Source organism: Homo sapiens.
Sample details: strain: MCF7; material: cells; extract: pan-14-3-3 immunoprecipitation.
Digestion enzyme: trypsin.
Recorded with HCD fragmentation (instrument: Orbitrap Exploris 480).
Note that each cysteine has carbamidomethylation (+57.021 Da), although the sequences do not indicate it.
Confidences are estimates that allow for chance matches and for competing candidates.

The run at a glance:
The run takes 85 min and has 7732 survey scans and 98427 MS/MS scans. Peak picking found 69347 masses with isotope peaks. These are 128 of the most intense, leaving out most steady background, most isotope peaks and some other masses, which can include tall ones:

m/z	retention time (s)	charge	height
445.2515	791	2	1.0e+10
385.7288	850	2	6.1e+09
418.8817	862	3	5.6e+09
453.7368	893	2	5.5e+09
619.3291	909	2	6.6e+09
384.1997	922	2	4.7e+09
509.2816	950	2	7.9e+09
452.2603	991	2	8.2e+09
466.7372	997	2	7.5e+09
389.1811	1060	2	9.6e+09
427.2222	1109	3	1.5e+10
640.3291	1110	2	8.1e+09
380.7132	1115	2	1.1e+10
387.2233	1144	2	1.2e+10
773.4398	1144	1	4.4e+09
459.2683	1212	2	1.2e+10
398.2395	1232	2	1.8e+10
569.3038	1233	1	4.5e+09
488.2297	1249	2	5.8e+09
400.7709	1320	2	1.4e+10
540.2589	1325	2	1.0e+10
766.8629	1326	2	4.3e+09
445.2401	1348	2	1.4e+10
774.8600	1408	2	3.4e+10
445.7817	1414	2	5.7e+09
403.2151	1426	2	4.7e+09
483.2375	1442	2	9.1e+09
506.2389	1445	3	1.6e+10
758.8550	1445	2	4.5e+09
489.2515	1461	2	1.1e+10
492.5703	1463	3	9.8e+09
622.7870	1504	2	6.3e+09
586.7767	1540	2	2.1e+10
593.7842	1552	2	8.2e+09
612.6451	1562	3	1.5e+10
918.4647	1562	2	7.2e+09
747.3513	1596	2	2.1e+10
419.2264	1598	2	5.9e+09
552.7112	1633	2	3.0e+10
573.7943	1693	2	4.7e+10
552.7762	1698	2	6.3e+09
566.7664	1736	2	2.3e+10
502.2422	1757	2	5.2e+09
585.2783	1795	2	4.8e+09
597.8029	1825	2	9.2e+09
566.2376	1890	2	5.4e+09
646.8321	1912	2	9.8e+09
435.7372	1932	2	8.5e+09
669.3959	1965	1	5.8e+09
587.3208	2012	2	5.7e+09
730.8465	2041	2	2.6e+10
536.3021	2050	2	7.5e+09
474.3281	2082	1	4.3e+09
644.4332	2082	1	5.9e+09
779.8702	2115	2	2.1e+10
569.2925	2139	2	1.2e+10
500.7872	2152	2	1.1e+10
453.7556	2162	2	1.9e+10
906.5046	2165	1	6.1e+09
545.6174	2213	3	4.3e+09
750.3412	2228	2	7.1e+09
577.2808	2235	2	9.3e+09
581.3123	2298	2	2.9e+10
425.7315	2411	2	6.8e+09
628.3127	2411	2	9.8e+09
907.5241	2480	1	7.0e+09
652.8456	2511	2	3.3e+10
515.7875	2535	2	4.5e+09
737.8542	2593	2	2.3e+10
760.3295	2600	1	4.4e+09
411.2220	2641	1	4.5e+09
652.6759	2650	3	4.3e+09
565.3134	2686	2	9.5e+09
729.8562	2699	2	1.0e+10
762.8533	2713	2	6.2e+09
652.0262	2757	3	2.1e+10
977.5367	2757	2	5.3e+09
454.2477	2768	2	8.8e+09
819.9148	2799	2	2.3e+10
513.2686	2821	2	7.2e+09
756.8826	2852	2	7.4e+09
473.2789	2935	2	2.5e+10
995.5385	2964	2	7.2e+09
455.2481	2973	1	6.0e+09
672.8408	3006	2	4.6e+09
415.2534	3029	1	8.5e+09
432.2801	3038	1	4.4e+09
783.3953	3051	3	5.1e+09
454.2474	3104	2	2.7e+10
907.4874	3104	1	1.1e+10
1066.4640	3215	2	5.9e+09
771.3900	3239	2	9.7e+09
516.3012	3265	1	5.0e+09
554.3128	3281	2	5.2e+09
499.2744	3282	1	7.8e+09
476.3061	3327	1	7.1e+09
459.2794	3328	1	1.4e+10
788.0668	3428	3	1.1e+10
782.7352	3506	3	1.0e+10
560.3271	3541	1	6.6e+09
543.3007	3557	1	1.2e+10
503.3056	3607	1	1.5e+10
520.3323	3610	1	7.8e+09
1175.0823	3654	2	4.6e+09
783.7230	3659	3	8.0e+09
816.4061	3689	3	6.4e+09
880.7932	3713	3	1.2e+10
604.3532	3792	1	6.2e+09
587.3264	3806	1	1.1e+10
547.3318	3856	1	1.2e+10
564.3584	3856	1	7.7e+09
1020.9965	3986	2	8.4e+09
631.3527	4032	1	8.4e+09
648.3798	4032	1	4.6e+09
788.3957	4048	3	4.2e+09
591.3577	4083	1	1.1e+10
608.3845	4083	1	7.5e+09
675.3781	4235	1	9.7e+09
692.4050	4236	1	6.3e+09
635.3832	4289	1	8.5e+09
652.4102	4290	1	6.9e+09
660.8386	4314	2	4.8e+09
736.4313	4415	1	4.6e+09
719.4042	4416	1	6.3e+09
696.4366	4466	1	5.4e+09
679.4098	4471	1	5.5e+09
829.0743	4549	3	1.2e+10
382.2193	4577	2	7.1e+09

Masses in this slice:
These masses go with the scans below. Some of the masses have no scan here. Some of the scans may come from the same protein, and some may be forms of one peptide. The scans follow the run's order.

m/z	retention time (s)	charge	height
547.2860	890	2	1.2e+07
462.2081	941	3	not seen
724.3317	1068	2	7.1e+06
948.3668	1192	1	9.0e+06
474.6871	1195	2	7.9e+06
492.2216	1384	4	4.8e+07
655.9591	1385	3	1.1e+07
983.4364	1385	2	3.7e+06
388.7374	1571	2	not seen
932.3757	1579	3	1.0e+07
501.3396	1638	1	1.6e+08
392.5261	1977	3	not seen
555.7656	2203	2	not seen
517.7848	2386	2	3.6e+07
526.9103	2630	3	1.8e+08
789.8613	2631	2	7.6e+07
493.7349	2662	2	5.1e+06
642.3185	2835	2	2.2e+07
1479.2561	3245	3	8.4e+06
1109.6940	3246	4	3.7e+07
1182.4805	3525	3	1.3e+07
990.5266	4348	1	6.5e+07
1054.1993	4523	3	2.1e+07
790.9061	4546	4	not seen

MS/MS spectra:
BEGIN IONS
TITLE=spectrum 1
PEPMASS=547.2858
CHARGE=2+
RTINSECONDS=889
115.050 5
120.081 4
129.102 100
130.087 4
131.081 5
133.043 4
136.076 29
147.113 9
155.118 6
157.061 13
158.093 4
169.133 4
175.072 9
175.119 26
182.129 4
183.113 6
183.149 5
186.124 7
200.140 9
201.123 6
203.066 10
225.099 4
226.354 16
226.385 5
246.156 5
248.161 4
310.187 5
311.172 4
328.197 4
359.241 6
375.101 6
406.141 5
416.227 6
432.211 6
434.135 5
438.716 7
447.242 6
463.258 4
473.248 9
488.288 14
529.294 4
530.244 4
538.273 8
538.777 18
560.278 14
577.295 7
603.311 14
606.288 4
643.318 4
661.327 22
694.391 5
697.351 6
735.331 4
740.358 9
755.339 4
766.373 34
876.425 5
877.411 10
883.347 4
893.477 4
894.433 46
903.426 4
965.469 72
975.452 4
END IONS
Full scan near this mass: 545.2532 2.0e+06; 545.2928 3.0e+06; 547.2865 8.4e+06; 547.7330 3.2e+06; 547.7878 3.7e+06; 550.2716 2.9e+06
Potential peptides: {"KAQYEEVAR": 0.99}
Protein: Keratin, type II cuticular Hb4 (KRT84, Q9NSB2) (or a close relative), a common contaminant
Fragment matches: 136.076 -> imm Y, 158.093 -> y1-17, 175.119 -> y1, 182.129 -> b2-18, 183.113 -> b2-17, 200.140 -> b2, 246.156 -> y2, 310.187 -> b3-18, 311.172 -> b3-17, 328.197 -> b3, 438.716 -> y7-18^2, 473.248 -> b4-18, 538.777 -> p-17^2, 603.311 -> y5, 766.373 -> y6, 876.425 -> y7-18, 877.411 -> y7-17, 894.433 -> y7, 965.469 -> y8

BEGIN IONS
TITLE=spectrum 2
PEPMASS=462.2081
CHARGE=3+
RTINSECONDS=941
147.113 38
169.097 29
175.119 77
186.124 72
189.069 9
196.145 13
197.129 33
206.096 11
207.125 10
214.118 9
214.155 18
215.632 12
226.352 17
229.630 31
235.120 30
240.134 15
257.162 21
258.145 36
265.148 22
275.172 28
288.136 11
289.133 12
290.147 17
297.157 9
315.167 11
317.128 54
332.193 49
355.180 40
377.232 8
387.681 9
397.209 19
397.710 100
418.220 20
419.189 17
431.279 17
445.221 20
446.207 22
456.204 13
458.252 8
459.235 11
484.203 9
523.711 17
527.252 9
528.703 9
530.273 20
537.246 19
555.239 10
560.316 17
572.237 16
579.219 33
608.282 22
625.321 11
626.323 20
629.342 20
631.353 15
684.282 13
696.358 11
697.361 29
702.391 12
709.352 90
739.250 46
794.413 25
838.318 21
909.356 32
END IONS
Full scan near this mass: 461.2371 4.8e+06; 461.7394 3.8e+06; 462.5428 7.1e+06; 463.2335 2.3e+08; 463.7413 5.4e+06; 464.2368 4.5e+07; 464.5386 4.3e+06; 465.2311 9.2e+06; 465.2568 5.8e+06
Potential peptides: {"QLPHAVCCEDR": 0.99}
Protein: Progranulin (GRN, P28799)
Fragment matches: 175.119 -> y1, 214.155 -> a2, 229.630 -> b4-18^2, 265.148 -> b5-18^2, 290.147 -> y2, 419.189 -> y3, 456.204 -> p-18^3, 458.252 -> b4-18, 459.235 -> b4-17, 523.711 -> y8^2, 530.273 -> b5-17, 572.237 -> y9^2, 579.219 -> y4, 629.342 -> b6-17, 739.250 -> y5, 838.318 -> y6, 909.356 -> y7

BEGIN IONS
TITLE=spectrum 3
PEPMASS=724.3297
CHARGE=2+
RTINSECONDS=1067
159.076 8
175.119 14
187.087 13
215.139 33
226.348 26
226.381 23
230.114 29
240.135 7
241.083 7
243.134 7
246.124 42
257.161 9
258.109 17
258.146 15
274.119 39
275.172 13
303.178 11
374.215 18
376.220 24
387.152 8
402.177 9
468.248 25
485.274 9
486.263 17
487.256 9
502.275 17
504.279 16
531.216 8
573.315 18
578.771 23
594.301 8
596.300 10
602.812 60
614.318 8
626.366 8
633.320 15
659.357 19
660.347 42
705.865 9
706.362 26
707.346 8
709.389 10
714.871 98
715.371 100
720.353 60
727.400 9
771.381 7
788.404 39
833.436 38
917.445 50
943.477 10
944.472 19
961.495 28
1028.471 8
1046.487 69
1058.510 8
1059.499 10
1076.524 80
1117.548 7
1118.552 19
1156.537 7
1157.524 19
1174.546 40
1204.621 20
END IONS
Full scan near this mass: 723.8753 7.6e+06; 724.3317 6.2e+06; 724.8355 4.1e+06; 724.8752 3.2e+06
Potential peptides: {"SWQEEQSAQAQR": 0.99}
Protein: Calcium-binding and coiled-coil domain-containing protein 1 (CALCOCO1, Q9P1Z2)
Fragment matches: 175.119 -> y1, 246.124 -> a2, 274.119 -> b2, 303.178 -> y2, 374.215 -> y3, 387.152 -> int. QEE, 402.177 -> b3, 502.275 -> y4, 531.216 -> b4, 573.315 -> y5, 578.771 -> y10-18^2, 660.347 -> y6, 771.381 -> y7-17, 788.404 -> y7, 917.445 -> y8, 1028.471 -> y9-18, 1046.487 -> y9, 1156.537 -> y10-18, 1157.524 -> y10-17, 1174.546 -> y10
Looks chimeric with: ELKDQLSEQTQK (2+, m/z 723.88): 243.134 -> b2, 275.172 -> y2, 376.220 -> y3, 504.279 -> y4, 614.318 -> b5, 633.320 -> y5, 720.353 -> y6, 727.400 -> b6, 833.436 -> y7, 943.477 -> b8, 961.495 -> y8, 1076.524 -> y9, 1204.621 -> y10

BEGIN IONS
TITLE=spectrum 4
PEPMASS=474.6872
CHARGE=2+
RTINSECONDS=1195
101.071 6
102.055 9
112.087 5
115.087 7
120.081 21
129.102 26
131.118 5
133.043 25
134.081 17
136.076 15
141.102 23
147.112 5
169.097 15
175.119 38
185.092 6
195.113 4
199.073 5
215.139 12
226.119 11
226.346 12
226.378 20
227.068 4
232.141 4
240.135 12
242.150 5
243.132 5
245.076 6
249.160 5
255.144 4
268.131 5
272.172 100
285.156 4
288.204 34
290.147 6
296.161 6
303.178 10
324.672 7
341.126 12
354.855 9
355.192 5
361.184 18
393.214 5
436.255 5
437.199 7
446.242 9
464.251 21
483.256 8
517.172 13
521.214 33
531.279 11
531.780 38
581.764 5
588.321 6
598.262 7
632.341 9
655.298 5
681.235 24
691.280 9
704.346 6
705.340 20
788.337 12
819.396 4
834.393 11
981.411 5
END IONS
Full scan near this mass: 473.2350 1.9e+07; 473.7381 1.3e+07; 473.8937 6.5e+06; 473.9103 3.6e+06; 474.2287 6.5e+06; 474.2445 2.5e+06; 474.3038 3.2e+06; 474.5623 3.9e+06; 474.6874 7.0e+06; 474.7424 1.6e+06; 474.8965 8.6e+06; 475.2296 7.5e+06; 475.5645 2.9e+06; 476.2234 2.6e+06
Potential peptides: {"(pyro)-QGVCCADR": 0.99}
Protein: Progranulin (GRN, P28799)
Fragment matches: 101.071 -> imm Q, 112.087 -> imm R-17, 133.043 -> imm C(cam), 175.119 -> y1, 240.135 -> a3, 268.131 -> b3, 290.147 -> y2, 341.126 -> y5^2, 361.184 -> y3, 521.214 -> y4
Looks chimeric with: APPPTPAPSGCDPR (3+, m/z 473.89): 169.097 -> b2, 272.172 -> y2, 464.251 -> b5, 632.341 -> b7, 691.280 -> y6, 788.337 -> y7

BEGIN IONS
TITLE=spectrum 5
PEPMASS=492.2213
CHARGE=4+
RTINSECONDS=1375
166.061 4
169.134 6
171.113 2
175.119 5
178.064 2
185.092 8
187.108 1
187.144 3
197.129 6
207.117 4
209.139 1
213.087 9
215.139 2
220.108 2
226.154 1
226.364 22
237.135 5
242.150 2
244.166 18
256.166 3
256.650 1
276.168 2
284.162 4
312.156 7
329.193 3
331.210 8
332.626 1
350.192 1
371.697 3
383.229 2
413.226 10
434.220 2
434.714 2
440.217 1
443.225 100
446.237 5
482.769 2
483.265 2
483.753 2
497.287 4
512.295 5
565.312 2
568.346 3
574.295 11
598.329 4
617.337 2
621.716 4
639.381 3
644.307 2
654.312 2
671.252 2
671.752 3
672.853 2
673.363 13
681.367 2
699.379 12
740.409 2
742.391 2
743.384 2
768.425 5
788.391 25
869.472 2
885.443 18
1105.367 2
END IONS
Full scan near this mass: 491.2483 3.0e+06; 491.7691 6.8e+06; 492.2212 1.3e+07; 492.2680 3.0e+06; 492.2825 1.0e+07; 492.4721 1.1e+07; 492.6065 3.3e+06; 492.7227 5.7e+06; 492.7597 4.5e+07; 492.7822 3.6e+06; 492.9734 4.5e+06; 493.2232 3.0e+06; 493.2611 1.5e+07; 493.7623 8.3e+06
Potential peptides: {"VHCCPHGAFCDLVHTR": 0.90}
Protein: Progranulin (GRN, P28799)
Fragment matches: 175.119 -> y1, 207.117 -> y3^2, 209.139 -> a2, 237.135 -> b2, 256.650 -> y4^2, 276.168 -> y2, 413.226 -> y3, 512.295 -> y4, 671.252 -> b11^2, 671.752 -> b11^2 iso1, 740.409 -> y6
Looks chimeric with: VPDVQDGVR (2+, m/z 492.76): 197.129 -> b2, 312.156 -> b3, 331.210 -> y3, 446.237 -> y4, 574.295 -> y5, 654.312 -> b6, 673.363 -> y6, 788.391 -> y7, 885.443 -> y8

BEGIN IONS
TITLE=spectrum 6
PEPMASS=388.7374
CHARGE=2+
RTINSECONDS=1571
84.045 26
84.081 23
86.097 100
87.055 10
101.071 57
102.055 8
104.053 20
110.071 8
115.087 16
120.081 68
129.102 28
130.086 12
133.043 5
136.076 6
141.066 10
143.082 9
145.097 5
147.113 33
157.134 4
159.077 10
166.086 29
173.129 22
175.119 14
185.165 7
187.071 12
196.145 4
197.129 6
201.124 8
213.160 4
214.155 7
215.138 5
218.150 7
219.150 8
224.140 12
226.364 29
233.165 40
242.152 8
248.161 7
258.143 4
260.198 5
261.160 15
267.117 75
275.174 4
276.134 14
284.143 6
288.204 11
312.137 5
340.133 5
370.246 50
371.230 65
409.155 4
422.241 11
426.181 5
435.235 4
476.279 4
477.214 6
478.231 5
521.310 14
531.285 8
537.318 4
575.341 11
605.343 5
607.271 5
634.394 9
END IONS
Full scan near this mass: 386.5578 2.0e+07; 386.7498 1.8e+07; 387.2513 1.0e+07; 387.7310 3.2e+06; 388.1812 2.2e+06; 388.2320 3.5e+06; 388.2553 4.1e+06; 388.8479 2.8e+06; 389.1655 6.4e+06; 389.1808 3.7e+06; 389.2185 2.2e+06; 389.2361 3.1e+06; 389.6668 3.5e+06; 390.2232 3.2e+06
Potential peptides: {"AAIVFQK": 0.95}
Protein: Unconventional myosin-X (MYO10, Q9HD67) (or a close relative)
Fragment matches: 84.045 -> imm Q-17, 84.081 -> imm K-17, 86.097 -> imm L/I, 101.071 -> imm Q, 115.087 -> a2, 120.081 -> imm F, 129.102 -> y1-18, 130.086 -> y1-17, 143.082 -> b2, 147.113 -> y1, 258.143 -> y2-17, 261.160 -> y4^2, 275.174 -> y2, 422.241 -> y3, 521.310 -> y4, 634.394 -> y5

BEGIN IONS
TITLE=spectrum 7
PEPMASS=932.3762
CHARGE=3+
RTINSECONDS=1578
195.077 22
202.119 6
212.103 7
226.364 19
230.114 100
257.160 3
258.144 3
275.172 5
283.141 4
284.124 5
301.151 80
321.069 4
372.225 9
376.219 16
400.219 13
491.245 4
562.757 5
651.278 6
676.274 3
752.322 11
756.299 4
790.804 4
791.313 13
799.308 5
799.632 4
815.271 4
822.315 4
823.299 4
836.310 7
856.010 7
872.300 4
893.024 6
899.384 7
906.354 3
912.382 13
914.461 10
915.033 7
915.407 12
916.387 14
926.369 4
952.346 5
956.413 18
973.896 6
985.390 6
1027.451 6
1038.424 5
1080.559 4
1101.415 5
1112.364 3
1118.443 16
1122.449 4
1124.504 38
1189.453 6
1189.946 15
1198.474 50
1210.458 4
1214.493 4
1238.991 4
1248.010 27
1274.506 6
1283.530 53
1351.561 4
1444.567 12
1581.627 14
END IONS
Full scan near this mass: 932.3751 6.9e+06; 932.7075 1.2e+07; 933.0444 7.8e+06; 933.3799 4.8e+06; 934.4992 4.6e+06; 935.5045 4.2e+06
Potential peptides: {"TQAVCCEDHIHCCPAGFTCDTQK": 0.99}
Protein: Progranulin (GRN, P28799)
Fragment matches: 202.119 -> a2, 212.103 -> b2-18, 230.114 -> b2, 257.160 -> y2-18, 258.144 -> y2-17, 275.172 -> y2, 283.141 -> b3-18, 284.124 -> b3-17, 301.151 -> b3, 321.069 -> int. CC, 372.225 -> a4, 376.219 -> y3, 400.219 -> b4, 491.245 -> y4, 562.757 -> y10^2, 651.278 -> y5, 676.274 -> b11^2, 752.322 -> y6, 756.299 -> b12^2, 791.313 -> y13^2, 836.310 -> b13^2, 856.010 -> y21^3, 899.384 -> y7, 916.387 -> y15^2, 926.369 -> p-18^3, 956.413 -> y8, 973.896 -> y16^2, 1027.451 -> y9, 1038.424 -> y17^2, 1101.415 -> b9, 1118.443 -> y18^2, 1124.504 -> y10, 1189.453 -> y19-18^2, 1189.946 -> y19-17^2, 1210.458 -> b20^2, 1214.493 -> b10, 1238.991 -> y20-18^2, 1274.506 -> y21-18^2, 1351.561 -> b11, 1444.567 -> y12, 1581.627 -> y13

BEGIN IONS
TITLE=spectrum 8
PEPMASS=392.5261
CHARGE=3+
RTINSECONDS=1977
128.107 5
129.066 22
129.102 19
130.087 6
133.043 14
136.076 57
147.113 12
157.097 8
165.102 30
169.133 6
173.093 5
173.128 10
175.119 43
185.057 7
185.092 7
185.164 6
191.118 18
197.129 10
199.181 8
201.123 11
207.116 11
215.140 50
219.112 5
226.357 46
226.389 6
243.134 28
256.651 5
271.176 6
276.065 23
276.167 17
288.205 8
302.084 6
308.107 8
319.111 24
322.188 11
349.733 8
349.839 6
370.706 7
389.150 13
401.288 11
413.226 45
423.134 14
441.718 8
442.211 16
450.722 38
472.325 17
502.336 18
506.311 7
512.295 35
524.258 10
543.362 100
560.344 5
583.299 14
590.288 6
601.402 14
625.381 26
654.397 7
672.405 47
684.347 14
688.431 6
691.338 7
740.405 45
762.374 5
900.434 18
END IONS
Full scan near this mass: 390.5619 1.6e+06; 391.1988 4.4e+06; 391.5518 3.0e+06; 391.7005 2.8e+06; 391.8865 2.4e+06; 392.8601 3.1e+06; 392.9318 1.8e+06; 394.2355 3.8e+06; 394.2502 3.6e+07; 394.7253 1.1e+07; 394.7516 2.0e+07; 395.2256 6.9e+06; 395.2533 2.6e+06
Compared with scan 5, this peptide measures about 790.30 Da lighter. Shared peaks include scan 5's y1, y2, y3, y3^2, y4, y4^2 and y6.
Potential peptides: {"GAFCDLVHTR": 0.99}
Protein: Progranulin (GRN, P28799)
Fragment matches: 129.066 -> b2, 133.043 -> imm C(cam), 175.119 -> y1, 207.116 -> y3^2, 256.651 -> y4^2, 276.167 -> y2, 349.839 -> y8^3, 370.706 -> y6^2, 389.150 -> int. CDL, 413.226 -> y3, 423.134 -> int. FCD, 441.718 -> y7-18^2, 442.211 -> y7-17^2, 450.722 -> y7^2, 512.295 -> y4, 524.258 -> y8^2, 625.381 -> y5, 740.405 -> y6, 900.434 -> y7

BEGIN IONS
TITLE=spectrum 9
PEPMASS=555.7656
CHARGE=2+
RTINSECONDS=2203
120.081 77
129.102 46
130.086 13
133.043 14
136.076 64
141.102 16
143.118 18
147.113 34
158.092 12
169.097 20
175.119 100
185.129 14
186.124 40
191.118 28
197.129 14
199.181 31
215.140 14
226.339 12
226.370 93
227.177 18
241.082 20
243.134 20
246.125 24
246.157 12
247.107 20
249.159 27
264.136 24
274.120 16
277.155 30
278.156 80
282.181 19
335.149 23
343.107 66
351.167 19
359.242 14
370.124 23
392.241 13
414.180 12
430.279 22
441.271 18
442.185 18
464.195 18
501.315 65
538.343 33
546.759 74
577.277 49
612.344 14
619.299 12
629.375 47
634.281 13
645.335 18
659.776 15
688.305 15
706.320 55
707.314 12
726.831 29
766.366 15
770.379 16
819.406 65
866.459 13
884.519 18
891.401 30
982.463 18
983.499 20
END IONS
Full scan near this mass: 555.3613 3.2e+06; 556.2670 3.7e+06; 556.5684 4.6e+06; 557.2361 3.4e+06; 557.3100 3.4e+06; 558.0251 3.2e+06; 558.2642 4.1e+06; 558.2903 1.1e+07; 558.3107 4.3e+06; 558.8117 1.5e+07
Potential peptides: {"QYLELECR": 0.99}
Protein: Serine/threonine-protein kinase TAO1 (TAOK1, Q7L7X3)
Fragment matches: 133.043 -> imm C(cam), 136.076 -> imm Y, 158.092 -> y1-17, 175.119 -> y1, 264.136 -> a2, 274.120 -> b2-18, 335.149 -> y2, 464.195 -> y3, 546.759 -> p-18^2, 577.277 -> y4, 688.305 -> y5-18, 706.320 -> y5, 819.406 -> y6, 982.463 -> y7

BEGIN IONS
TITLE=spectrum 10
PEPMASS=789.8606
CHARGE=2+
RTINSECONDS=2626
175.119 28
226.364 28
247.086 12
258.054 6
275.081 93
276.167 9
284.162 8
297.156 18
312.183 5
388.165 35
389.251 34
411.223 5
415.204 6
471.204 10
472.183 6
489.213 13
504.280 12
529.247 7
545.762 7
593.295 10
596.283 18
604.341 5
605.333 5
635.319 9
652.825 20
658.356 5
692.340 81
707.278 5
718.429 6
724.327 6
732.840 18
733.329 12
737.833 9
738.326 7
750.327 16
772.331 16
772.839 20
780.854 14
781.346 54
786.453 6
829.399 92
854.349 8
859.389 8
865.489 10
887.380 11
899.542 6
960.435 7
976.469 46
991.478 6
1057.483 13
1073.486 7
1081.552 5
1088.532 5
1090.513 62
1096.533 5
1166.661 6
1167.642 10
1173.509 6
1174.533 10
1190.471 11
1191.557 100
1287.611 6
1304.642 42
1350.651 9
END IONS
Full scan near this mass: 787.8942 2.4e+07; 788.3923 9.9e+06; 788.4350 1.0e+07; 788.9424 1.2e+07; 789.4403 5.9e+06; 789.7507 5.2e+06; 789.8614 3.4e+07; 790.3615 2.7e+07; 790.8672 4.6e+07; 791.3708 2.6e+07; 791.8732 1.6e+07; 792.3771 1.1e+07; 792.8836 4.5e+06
Potential peptides: {"NCLTNFHGMDLTR": 0.99}
Protein: Small ribosomal subunit protein eS1 (RPS3A, P61247)
Fragment matches: 175.119 -> y1, 247.086 -> a2, 258.054 -> b2-17, 275.081 -> b2, 276.167 -> y2, 388.165 -> b3, 389.251 -> y3, 415.204 -> y7^2, 471.204 -> b4-18, 472.183 -> b4-17, 489.213 -> b4, 504.280 -> y4, 545.762 -> y9^2, 596.283 -> y10^2, 635.319 -> y5, 652.825 -> y11^2, 692.340 -> y6, 724.327 -> y12-17^2, 732.840 -> y12^2, 750.327 -> b6, 780.854 -> p-18^2, 781.346 -> p-17^2, 829.399 -> y7, 859.389 -> a7, 887.380 -> b7, 976.469 -> y8, 1073.486 -> y9-17, 1090.513 -> y9, 1174.533 -> y10-17, 1190.471 -> b10, 1191.557 -> y10, 1287.611 -> y11-17, 1304.642 -> y11

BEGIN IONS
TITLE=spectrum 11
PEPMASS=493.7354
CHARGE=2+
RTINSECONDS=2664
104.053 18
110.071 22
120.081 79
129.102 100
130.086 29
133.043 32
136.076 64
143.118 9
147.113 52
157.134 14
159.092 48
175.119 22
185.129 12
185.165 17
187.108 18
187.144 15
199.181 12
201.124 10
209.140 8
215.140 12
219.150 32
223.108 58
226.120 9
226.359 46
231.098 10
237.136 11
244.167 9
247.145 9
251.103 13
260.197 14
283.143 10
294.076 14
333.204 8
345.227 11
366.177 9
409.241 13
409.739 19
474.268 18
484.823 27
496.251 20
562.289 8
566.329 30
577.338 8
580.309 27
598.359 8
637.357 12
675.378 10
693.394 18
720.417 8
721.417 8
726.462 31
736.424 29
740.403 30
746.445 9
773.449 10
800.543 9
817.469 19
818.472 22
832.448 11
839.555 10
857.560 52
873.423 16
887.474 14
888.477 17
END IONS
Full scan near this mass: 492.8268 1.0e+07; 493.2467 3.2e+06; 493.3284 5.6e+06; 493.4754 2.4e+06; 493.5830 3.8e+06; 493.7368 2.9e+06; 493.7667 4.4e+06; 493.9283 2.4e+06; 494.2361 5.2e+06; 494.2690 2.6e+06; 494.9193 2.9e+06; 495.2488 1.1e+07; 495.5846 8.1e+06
Potential peptides: {"LTLHDLCD": 0.35}
Protein: a variant or close relative of Isoform 2 of Tropomyosin alpha-3 chain (TPM3, P06753-2), if the peptide is right
Fragment matches: 110.071 -> imm H, 133.043 -> imm C(cam), 187.144 -> a2, 215.140 -> b2, 294.076 -> y2, 562.289 -> b5-18, 580.309 -> b5, 675.378 -> b6-18, 693.394 -> b6

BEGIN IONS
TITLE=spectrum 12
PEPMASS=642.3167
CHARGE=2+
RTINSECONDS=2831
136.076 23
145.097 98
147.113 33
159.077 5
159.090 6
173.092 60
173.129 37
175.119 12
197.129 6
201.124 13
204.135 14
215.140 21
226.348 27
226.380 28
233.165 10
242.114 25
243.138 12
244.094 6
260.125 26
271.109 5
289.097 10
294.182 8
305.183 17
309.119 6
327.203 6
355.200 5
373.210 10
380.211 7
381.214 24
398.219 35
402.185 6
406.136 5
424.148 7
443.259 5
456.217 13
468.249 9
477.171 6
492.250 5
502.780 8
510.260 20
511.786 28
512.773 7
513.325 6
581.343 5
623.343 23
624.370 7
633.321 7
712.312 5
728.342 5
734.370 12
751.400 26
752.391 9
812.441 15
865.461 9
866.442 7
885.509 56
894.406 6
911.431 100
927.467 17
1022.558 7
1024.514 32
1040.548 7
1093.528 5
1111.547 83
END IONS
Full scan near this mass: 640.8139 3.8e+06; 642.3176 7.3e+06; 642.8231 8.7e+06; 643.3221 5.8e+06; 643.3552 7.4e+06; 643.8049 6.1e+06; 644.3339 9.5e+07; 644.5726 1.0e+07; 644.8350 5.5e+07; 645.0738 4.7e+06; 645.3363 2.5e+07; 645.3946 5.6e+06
Potential peptides: {"TASLCQLESFK": 0.99}
Protein: Tumor protein p63-regulated gene 1-like protein (TPRG1L, Q5T0D9)
Fragment matches: 145.097 -> a2, 147.113 -> y1, 159.077 -> int. AS, 173.092 -> b2, 173.129 -> int. SL-28, 201.124 -> int. SL, 242.114 -> b3-18, 260.125 -> b3, 289.097 -> int. CQ, 294.182 -> y2, 355.200 -> b4-18, 373.210 -> b4, 381.214 -> y3, 456.217 -> y7^2, 492.250 -> y4-18, 510.260 -> y4, 623.343 -> y5, 734.370 -> y6-17, 751.400 -> y6, 894.406 -> y7-17, 911.431 -> y7, 1024.514 -> y8, 1093.528 -> y9-18, 1111.547 -> y9

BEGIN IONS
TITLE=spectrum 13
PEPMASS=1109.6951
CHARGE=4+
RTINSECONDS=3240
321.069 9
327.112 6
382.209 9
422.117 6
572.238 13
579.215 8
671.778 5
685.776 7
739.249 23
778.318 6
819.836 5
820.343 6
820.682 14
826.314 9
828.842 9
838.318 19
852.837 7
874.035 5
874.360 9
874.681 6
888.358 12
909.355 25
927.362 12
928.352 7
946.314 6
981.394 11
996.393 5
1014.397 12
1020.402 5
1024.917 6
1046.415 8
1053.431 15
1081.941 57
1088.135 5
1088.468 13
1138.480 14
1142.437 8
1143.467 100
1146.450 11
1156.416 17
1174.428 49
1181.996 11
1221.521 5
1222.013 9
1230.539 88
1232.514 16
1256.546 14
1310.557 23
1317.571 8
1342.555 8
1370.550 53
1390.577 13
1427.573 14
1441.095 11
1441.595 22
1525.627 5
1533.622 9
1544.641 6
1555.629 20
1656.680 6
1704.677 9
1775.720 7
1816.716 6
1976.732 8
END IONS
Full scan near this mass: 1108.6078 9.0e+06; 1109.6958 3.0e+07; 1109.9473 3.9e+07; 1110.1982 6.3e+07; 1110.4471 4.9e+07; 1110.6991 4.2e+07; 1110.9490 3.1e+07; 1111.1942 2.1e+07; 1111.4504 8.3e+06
Against scan 2, this peptide measures about 3051.15 Da heavier. Recurring here: that scan's y4, y5, y6, y7 and y9^2.
Potential peptides: {"DIGCDQHTSCPVGQTCCPSLGGSWACCQLPHAVCCEDR": 0.99}
Protein: Progranulin (GRN, P28799)
Fragment matches: 321.069 -> int. CC, 382.209 -> int. PVGQ, 422.117 -> int. TCC, 572.238 -> y9^2, 579.215 -> y4, 685.776 -> b12^2, 739.249 -> y5, 778.318 -> b14^2, 819.836 -> b15-18^2, 820.343 -> b15-17^2, 820.682 -> y21^3, 826.314 -> b7, 828.842 -> b15^2, 838.318 -> y6, 852.837 -> y13^2, 874.035 -> y22^3, 888.358 -> y14^2, 909.355 -> y7, 927.362 -> b8, 981.394 -> y15^2, 996.393 -> b9-18, 1014.397 -> b9, 1024.917 -> y16^2, 1046.415 -> y8, 1053.431 -> y17^2, 1081.941 -> y18^2, 1088.135 -> y28^3, 1088.468 -> y28^3 iso1, 1138.480 -> y19^2, 1143.467 -> y9, 1156.416 -> b10-18, 1174.428 -> b10, 1181.996 -> y20^2, 1221.521 -> y21-18^2, 1222.013 -> y21-17^2, 1230.539 -> y21^2, 1256.546 -> y10, 1310.557 -> y22^2, 1342.555 -> a12, 1370.550 -> b12, 1427.573 -> b13, 1441.095 -> y24^2, 1441.595 -> y24^2 iso1, 1533.622 -> y26^2, 1544.641 -> y12, 1555.629 -> b14, 1656.680 -> b15, 1704.677 -> y13, 1775.720 -> y14, 1816.716 -> b16, 1976.732 -> b17

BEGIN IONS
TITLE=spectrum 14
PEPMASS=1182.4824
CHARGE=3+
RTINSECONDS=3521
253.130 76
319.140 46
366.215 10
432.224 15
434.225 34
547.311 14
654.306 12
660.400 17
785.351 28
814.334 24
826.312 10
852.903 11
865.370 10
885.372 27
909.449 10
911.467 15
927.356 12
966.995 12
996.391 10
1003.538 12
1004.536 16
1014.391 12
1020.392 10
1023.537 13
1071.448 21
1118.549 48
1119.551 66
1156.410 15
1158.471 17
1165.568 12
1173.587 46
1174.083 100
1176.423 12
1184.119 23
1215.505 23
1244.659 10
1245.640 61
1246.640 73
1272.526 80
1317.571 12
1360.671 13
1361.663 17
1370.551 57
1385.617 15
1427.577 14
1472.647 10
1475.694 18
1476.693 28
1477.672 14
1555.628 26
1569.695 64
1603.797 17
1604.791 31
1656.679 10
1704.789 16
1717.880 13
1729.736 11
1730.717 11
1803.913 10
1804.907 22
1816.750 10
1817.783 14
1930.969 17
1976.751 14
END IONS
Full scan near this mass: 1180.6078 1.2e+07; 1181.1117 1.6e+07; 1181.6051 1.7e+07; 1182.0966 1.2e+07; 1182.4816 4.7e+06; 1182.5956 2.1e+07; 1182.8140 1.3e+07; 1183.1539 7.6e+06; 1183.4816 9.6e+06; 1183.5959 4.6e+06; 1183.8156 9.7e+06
Compared with scan 13, the neutral mass is about 890.33 Da lighter. Recurring here: scan 13's b7, b8, b9, b12, b13, b14, b15 and b17. Shifted by that mass: scan 13's y10 to 366.215 (y3 here), y12 to 654.306 (y5 here), y13 to 814.334 (y6 here).
Potential peptides: {"DIGCDQHTSCPVGQTCCPSLGGSWACCQLPH": 0.99}
Protein: Progranulin (GRN, P28799)
Fragment matches: 253.130 -> y2, 319.140 -> y5-17^2, 366.215 -> y3, 654.306 -> y5, 785.351 -> y14^2, 814.334 -> y6, 826.312 -> b7, 865.370 -> y15^2, 885.372 -> y7, 927.356 -> b8, 996.391 -> b9-18, 1014.391 -> b9, 1071.448 -> y8, 1156.410 -> b10-18, 1158.471 -> y9, 1215.505 -> y10, 1272.526 -> y11, 1370.551 -> b12, 1385.617 -> y12, 1427.577 -> b13, 1472.647 -> y13, 1555.628 -> b14, 1569.695 -> y14, 1656.679 -> b15, 1729.736 -> y15, 1976.751 -> b17

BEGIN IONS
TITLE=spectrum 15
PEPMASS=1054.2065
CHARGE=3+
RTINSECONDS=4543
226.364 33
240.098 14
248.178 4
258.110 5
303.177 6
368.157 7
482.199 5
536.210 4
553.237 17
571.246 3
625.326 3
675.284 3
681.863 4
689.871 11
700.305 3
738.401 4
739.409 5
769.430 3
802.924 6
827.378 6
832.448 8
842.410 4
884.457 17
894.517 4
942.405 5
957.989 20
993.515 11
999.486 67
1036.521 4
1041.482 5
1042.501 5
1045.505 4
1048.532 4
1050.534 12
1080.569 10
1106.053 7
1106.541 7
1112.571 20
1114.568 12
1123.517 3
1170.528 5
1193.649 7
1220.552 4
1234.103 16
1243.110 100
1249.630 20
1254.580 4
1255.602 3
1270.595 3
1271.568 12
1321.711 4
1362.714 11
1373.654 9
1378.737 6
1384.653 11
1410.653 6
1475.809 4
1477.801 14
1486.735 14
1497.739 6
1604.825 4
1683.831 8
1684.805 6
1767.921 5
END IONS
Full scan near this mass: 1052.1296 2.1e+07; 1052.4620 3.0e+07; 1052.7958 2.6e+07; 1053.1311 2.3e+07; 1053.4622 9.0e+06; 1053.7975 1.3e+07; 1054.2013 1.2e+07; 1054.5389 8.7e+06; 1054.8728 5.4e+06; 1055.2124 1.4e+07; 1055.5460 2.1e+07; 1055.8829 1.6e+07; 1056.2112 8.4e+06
Potential peptides: {"VVVRPVEDGEIQGVWLLTEVDHWNNEK": 0.99}
Protein: Tumor protein p63-regulated gene 1-like protein (TPRG1L, Q5T0D9)
Fragment matches: 689.871 -> b13^2, 739.409 -> b14^2, 827.378 -> y6, 832.448 -> b15^2, 842.410 -> y13^2, 894.517 -> b8, 942.405 -> y7, 1041.482 -> y8, 1048.532 -> p-17^3, 1080.569 -> b10, 1170.528 -> y9, 1193.649 -> b11, 1271.568 -> y10, 1321.711 -> b12, 1378.737 -> b13, 1384.653 -> y11, 1477.801 -> b14, 1497.739 -> y12, 1683.831 -> y13

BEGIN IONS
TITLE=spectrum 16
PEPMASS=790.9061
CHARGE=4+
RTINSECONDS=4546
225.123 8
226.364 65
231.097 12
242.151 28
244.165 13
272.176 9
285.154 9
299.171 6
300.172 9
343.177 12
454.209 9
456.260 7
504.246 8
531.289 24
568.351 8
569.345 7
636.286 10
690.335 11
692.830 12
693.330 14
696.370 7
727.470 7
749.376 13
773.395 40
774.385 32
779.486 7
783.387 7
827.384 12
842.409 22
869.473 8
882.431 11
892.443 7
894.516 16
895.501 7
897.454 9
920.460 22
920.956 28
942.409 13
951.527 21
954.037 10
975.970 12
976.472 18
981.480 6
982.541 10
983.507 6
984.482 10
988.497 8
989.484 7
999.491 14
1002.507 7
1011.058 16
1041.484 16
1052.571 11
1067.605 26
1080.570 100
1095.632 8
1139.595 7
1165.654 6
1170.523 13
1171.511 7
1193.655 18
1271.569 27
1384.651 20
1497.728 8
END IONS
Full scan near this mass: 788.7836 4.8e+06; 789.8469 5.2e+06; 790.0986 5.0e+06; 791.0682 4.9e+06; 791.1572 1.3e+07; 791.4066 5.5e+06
The same neutral mass as scan 15, in a different charge state and at about the same time. Shared peaks include scan 15's y6, y7, y8, y9, y10, y11, y12 and y13^2.
Potential peptides: {"VVVRPVEDGEIQGVWLLTEVDHWNNEK": 0.99}
Protein: Tumor protein p63-regulated gene 1-like protein (TPRG1L, Q5T0D9)
Fragment matches: 285.154 -> int. QGV, 299.171 -> int. IQG, 343.177 -> int. GVW, 456.260 -> int. GVWL, 504.246 -> y4, 636.286 -> y10^2, 692.830 -> y11^2, 693.330 -> y11^2 iso1, 749.376 -> y12^2, 779.486 -> b7, 827.384 -> y6, 842.409 -> y13^2, 894.516 -> b8, 920.460 -> y15^2, 920.956 -> y15^2 iso1, 942.409 -> y7, 951.527 -> b9, 975.970 -> y16-17^2, 976.472 -> y16-17^2 iso1, 984.482 -> y16^2, 1041.484 -> y8, 1052.571 -> a10, 1080.570 -> b10, 1165.654 -> a11, 1170.523 -> y9, 1193.655 -> b11, 1271.569 -> y10, 1384.651 -> y11, 1497.728 -> y12

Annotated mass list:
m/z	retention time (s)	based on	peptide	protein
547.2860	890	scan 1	KAQYEEVAR	KRT84 (or a close relative), a contaminant
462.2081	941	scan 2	QLPHAVCCEDR	GRN
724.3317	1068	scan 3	SWQEEQSAQAQR	CALCOCO1
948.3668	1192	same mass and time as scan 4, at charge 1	(pyro)-QGVCCADR	GRN
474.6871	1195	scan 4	(pyro)-QGVCCADR	GRN
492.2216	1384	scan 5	VHCCPHGAFCDLVHTR	GRN
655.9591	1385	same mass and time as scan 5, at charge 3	VHCCPHGAFCDLVHTR	GRN
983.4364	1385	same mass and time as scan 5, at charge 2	VHCCPHGAFCDLVHTR	GRN
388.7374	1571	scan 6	AAIVFQK	MYO10 (or a close relative)
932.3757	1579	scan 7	TQAVCCEDHIHCCPAGFTCDTQK	GRN
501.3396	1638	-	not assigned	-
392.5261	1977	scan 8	GAFCDLVHTR	GRN
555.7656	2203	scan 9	QYLELECR	TAOK1
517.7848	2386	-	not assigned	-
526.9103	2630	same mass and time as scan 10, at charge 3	NCLTNFHGMDLTR	RPS3A
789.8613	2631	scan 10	NCLTNFHGMDLTR	RPS3A
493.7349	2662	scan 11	LTLHDLCD (only a guess)	a variant or close relative of TPM3, if the peptide is right
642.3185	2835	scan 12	TASLCQLESFK	TPRG1L
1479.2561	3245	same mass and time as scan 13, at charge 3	DIGCDQHTSCPVGQTCCPSLGGSWACCQLPHAVCCEDR	GRN
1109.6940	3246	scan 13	DIGCDQHTSCPVGQTCCPSLGGSWACCQLPHAVCCEDR	GRN
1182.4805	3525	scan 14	DIGCDQHTSCPVGQTCCPSLGGSWACCQLPH	GRN
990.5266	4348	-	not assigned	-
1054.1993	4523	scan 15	VVVRPVEDGEIQGVWLLTEVDHWNNEK	TPRG1L
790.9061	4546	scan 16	VVVRPVEDGEIQGVWLLTEVDHWNNEK	TPRG1L

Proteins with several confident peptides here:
- Scans 2, 4, 5, 7, 8, 13 and 14: 7 peptides of Progranulin (GRN, P28799). These scans cover residues 162-177, 310-332, 441-478 and 548-555 of its 593 residues.
- Scans 12, 15 and 16: 2 peptides of Tumor protein p63-regulated gene 1-like protein (TPRG1L, Q5T0D9). These scans cover residues 80-106 and 203-213 of its 272 residues.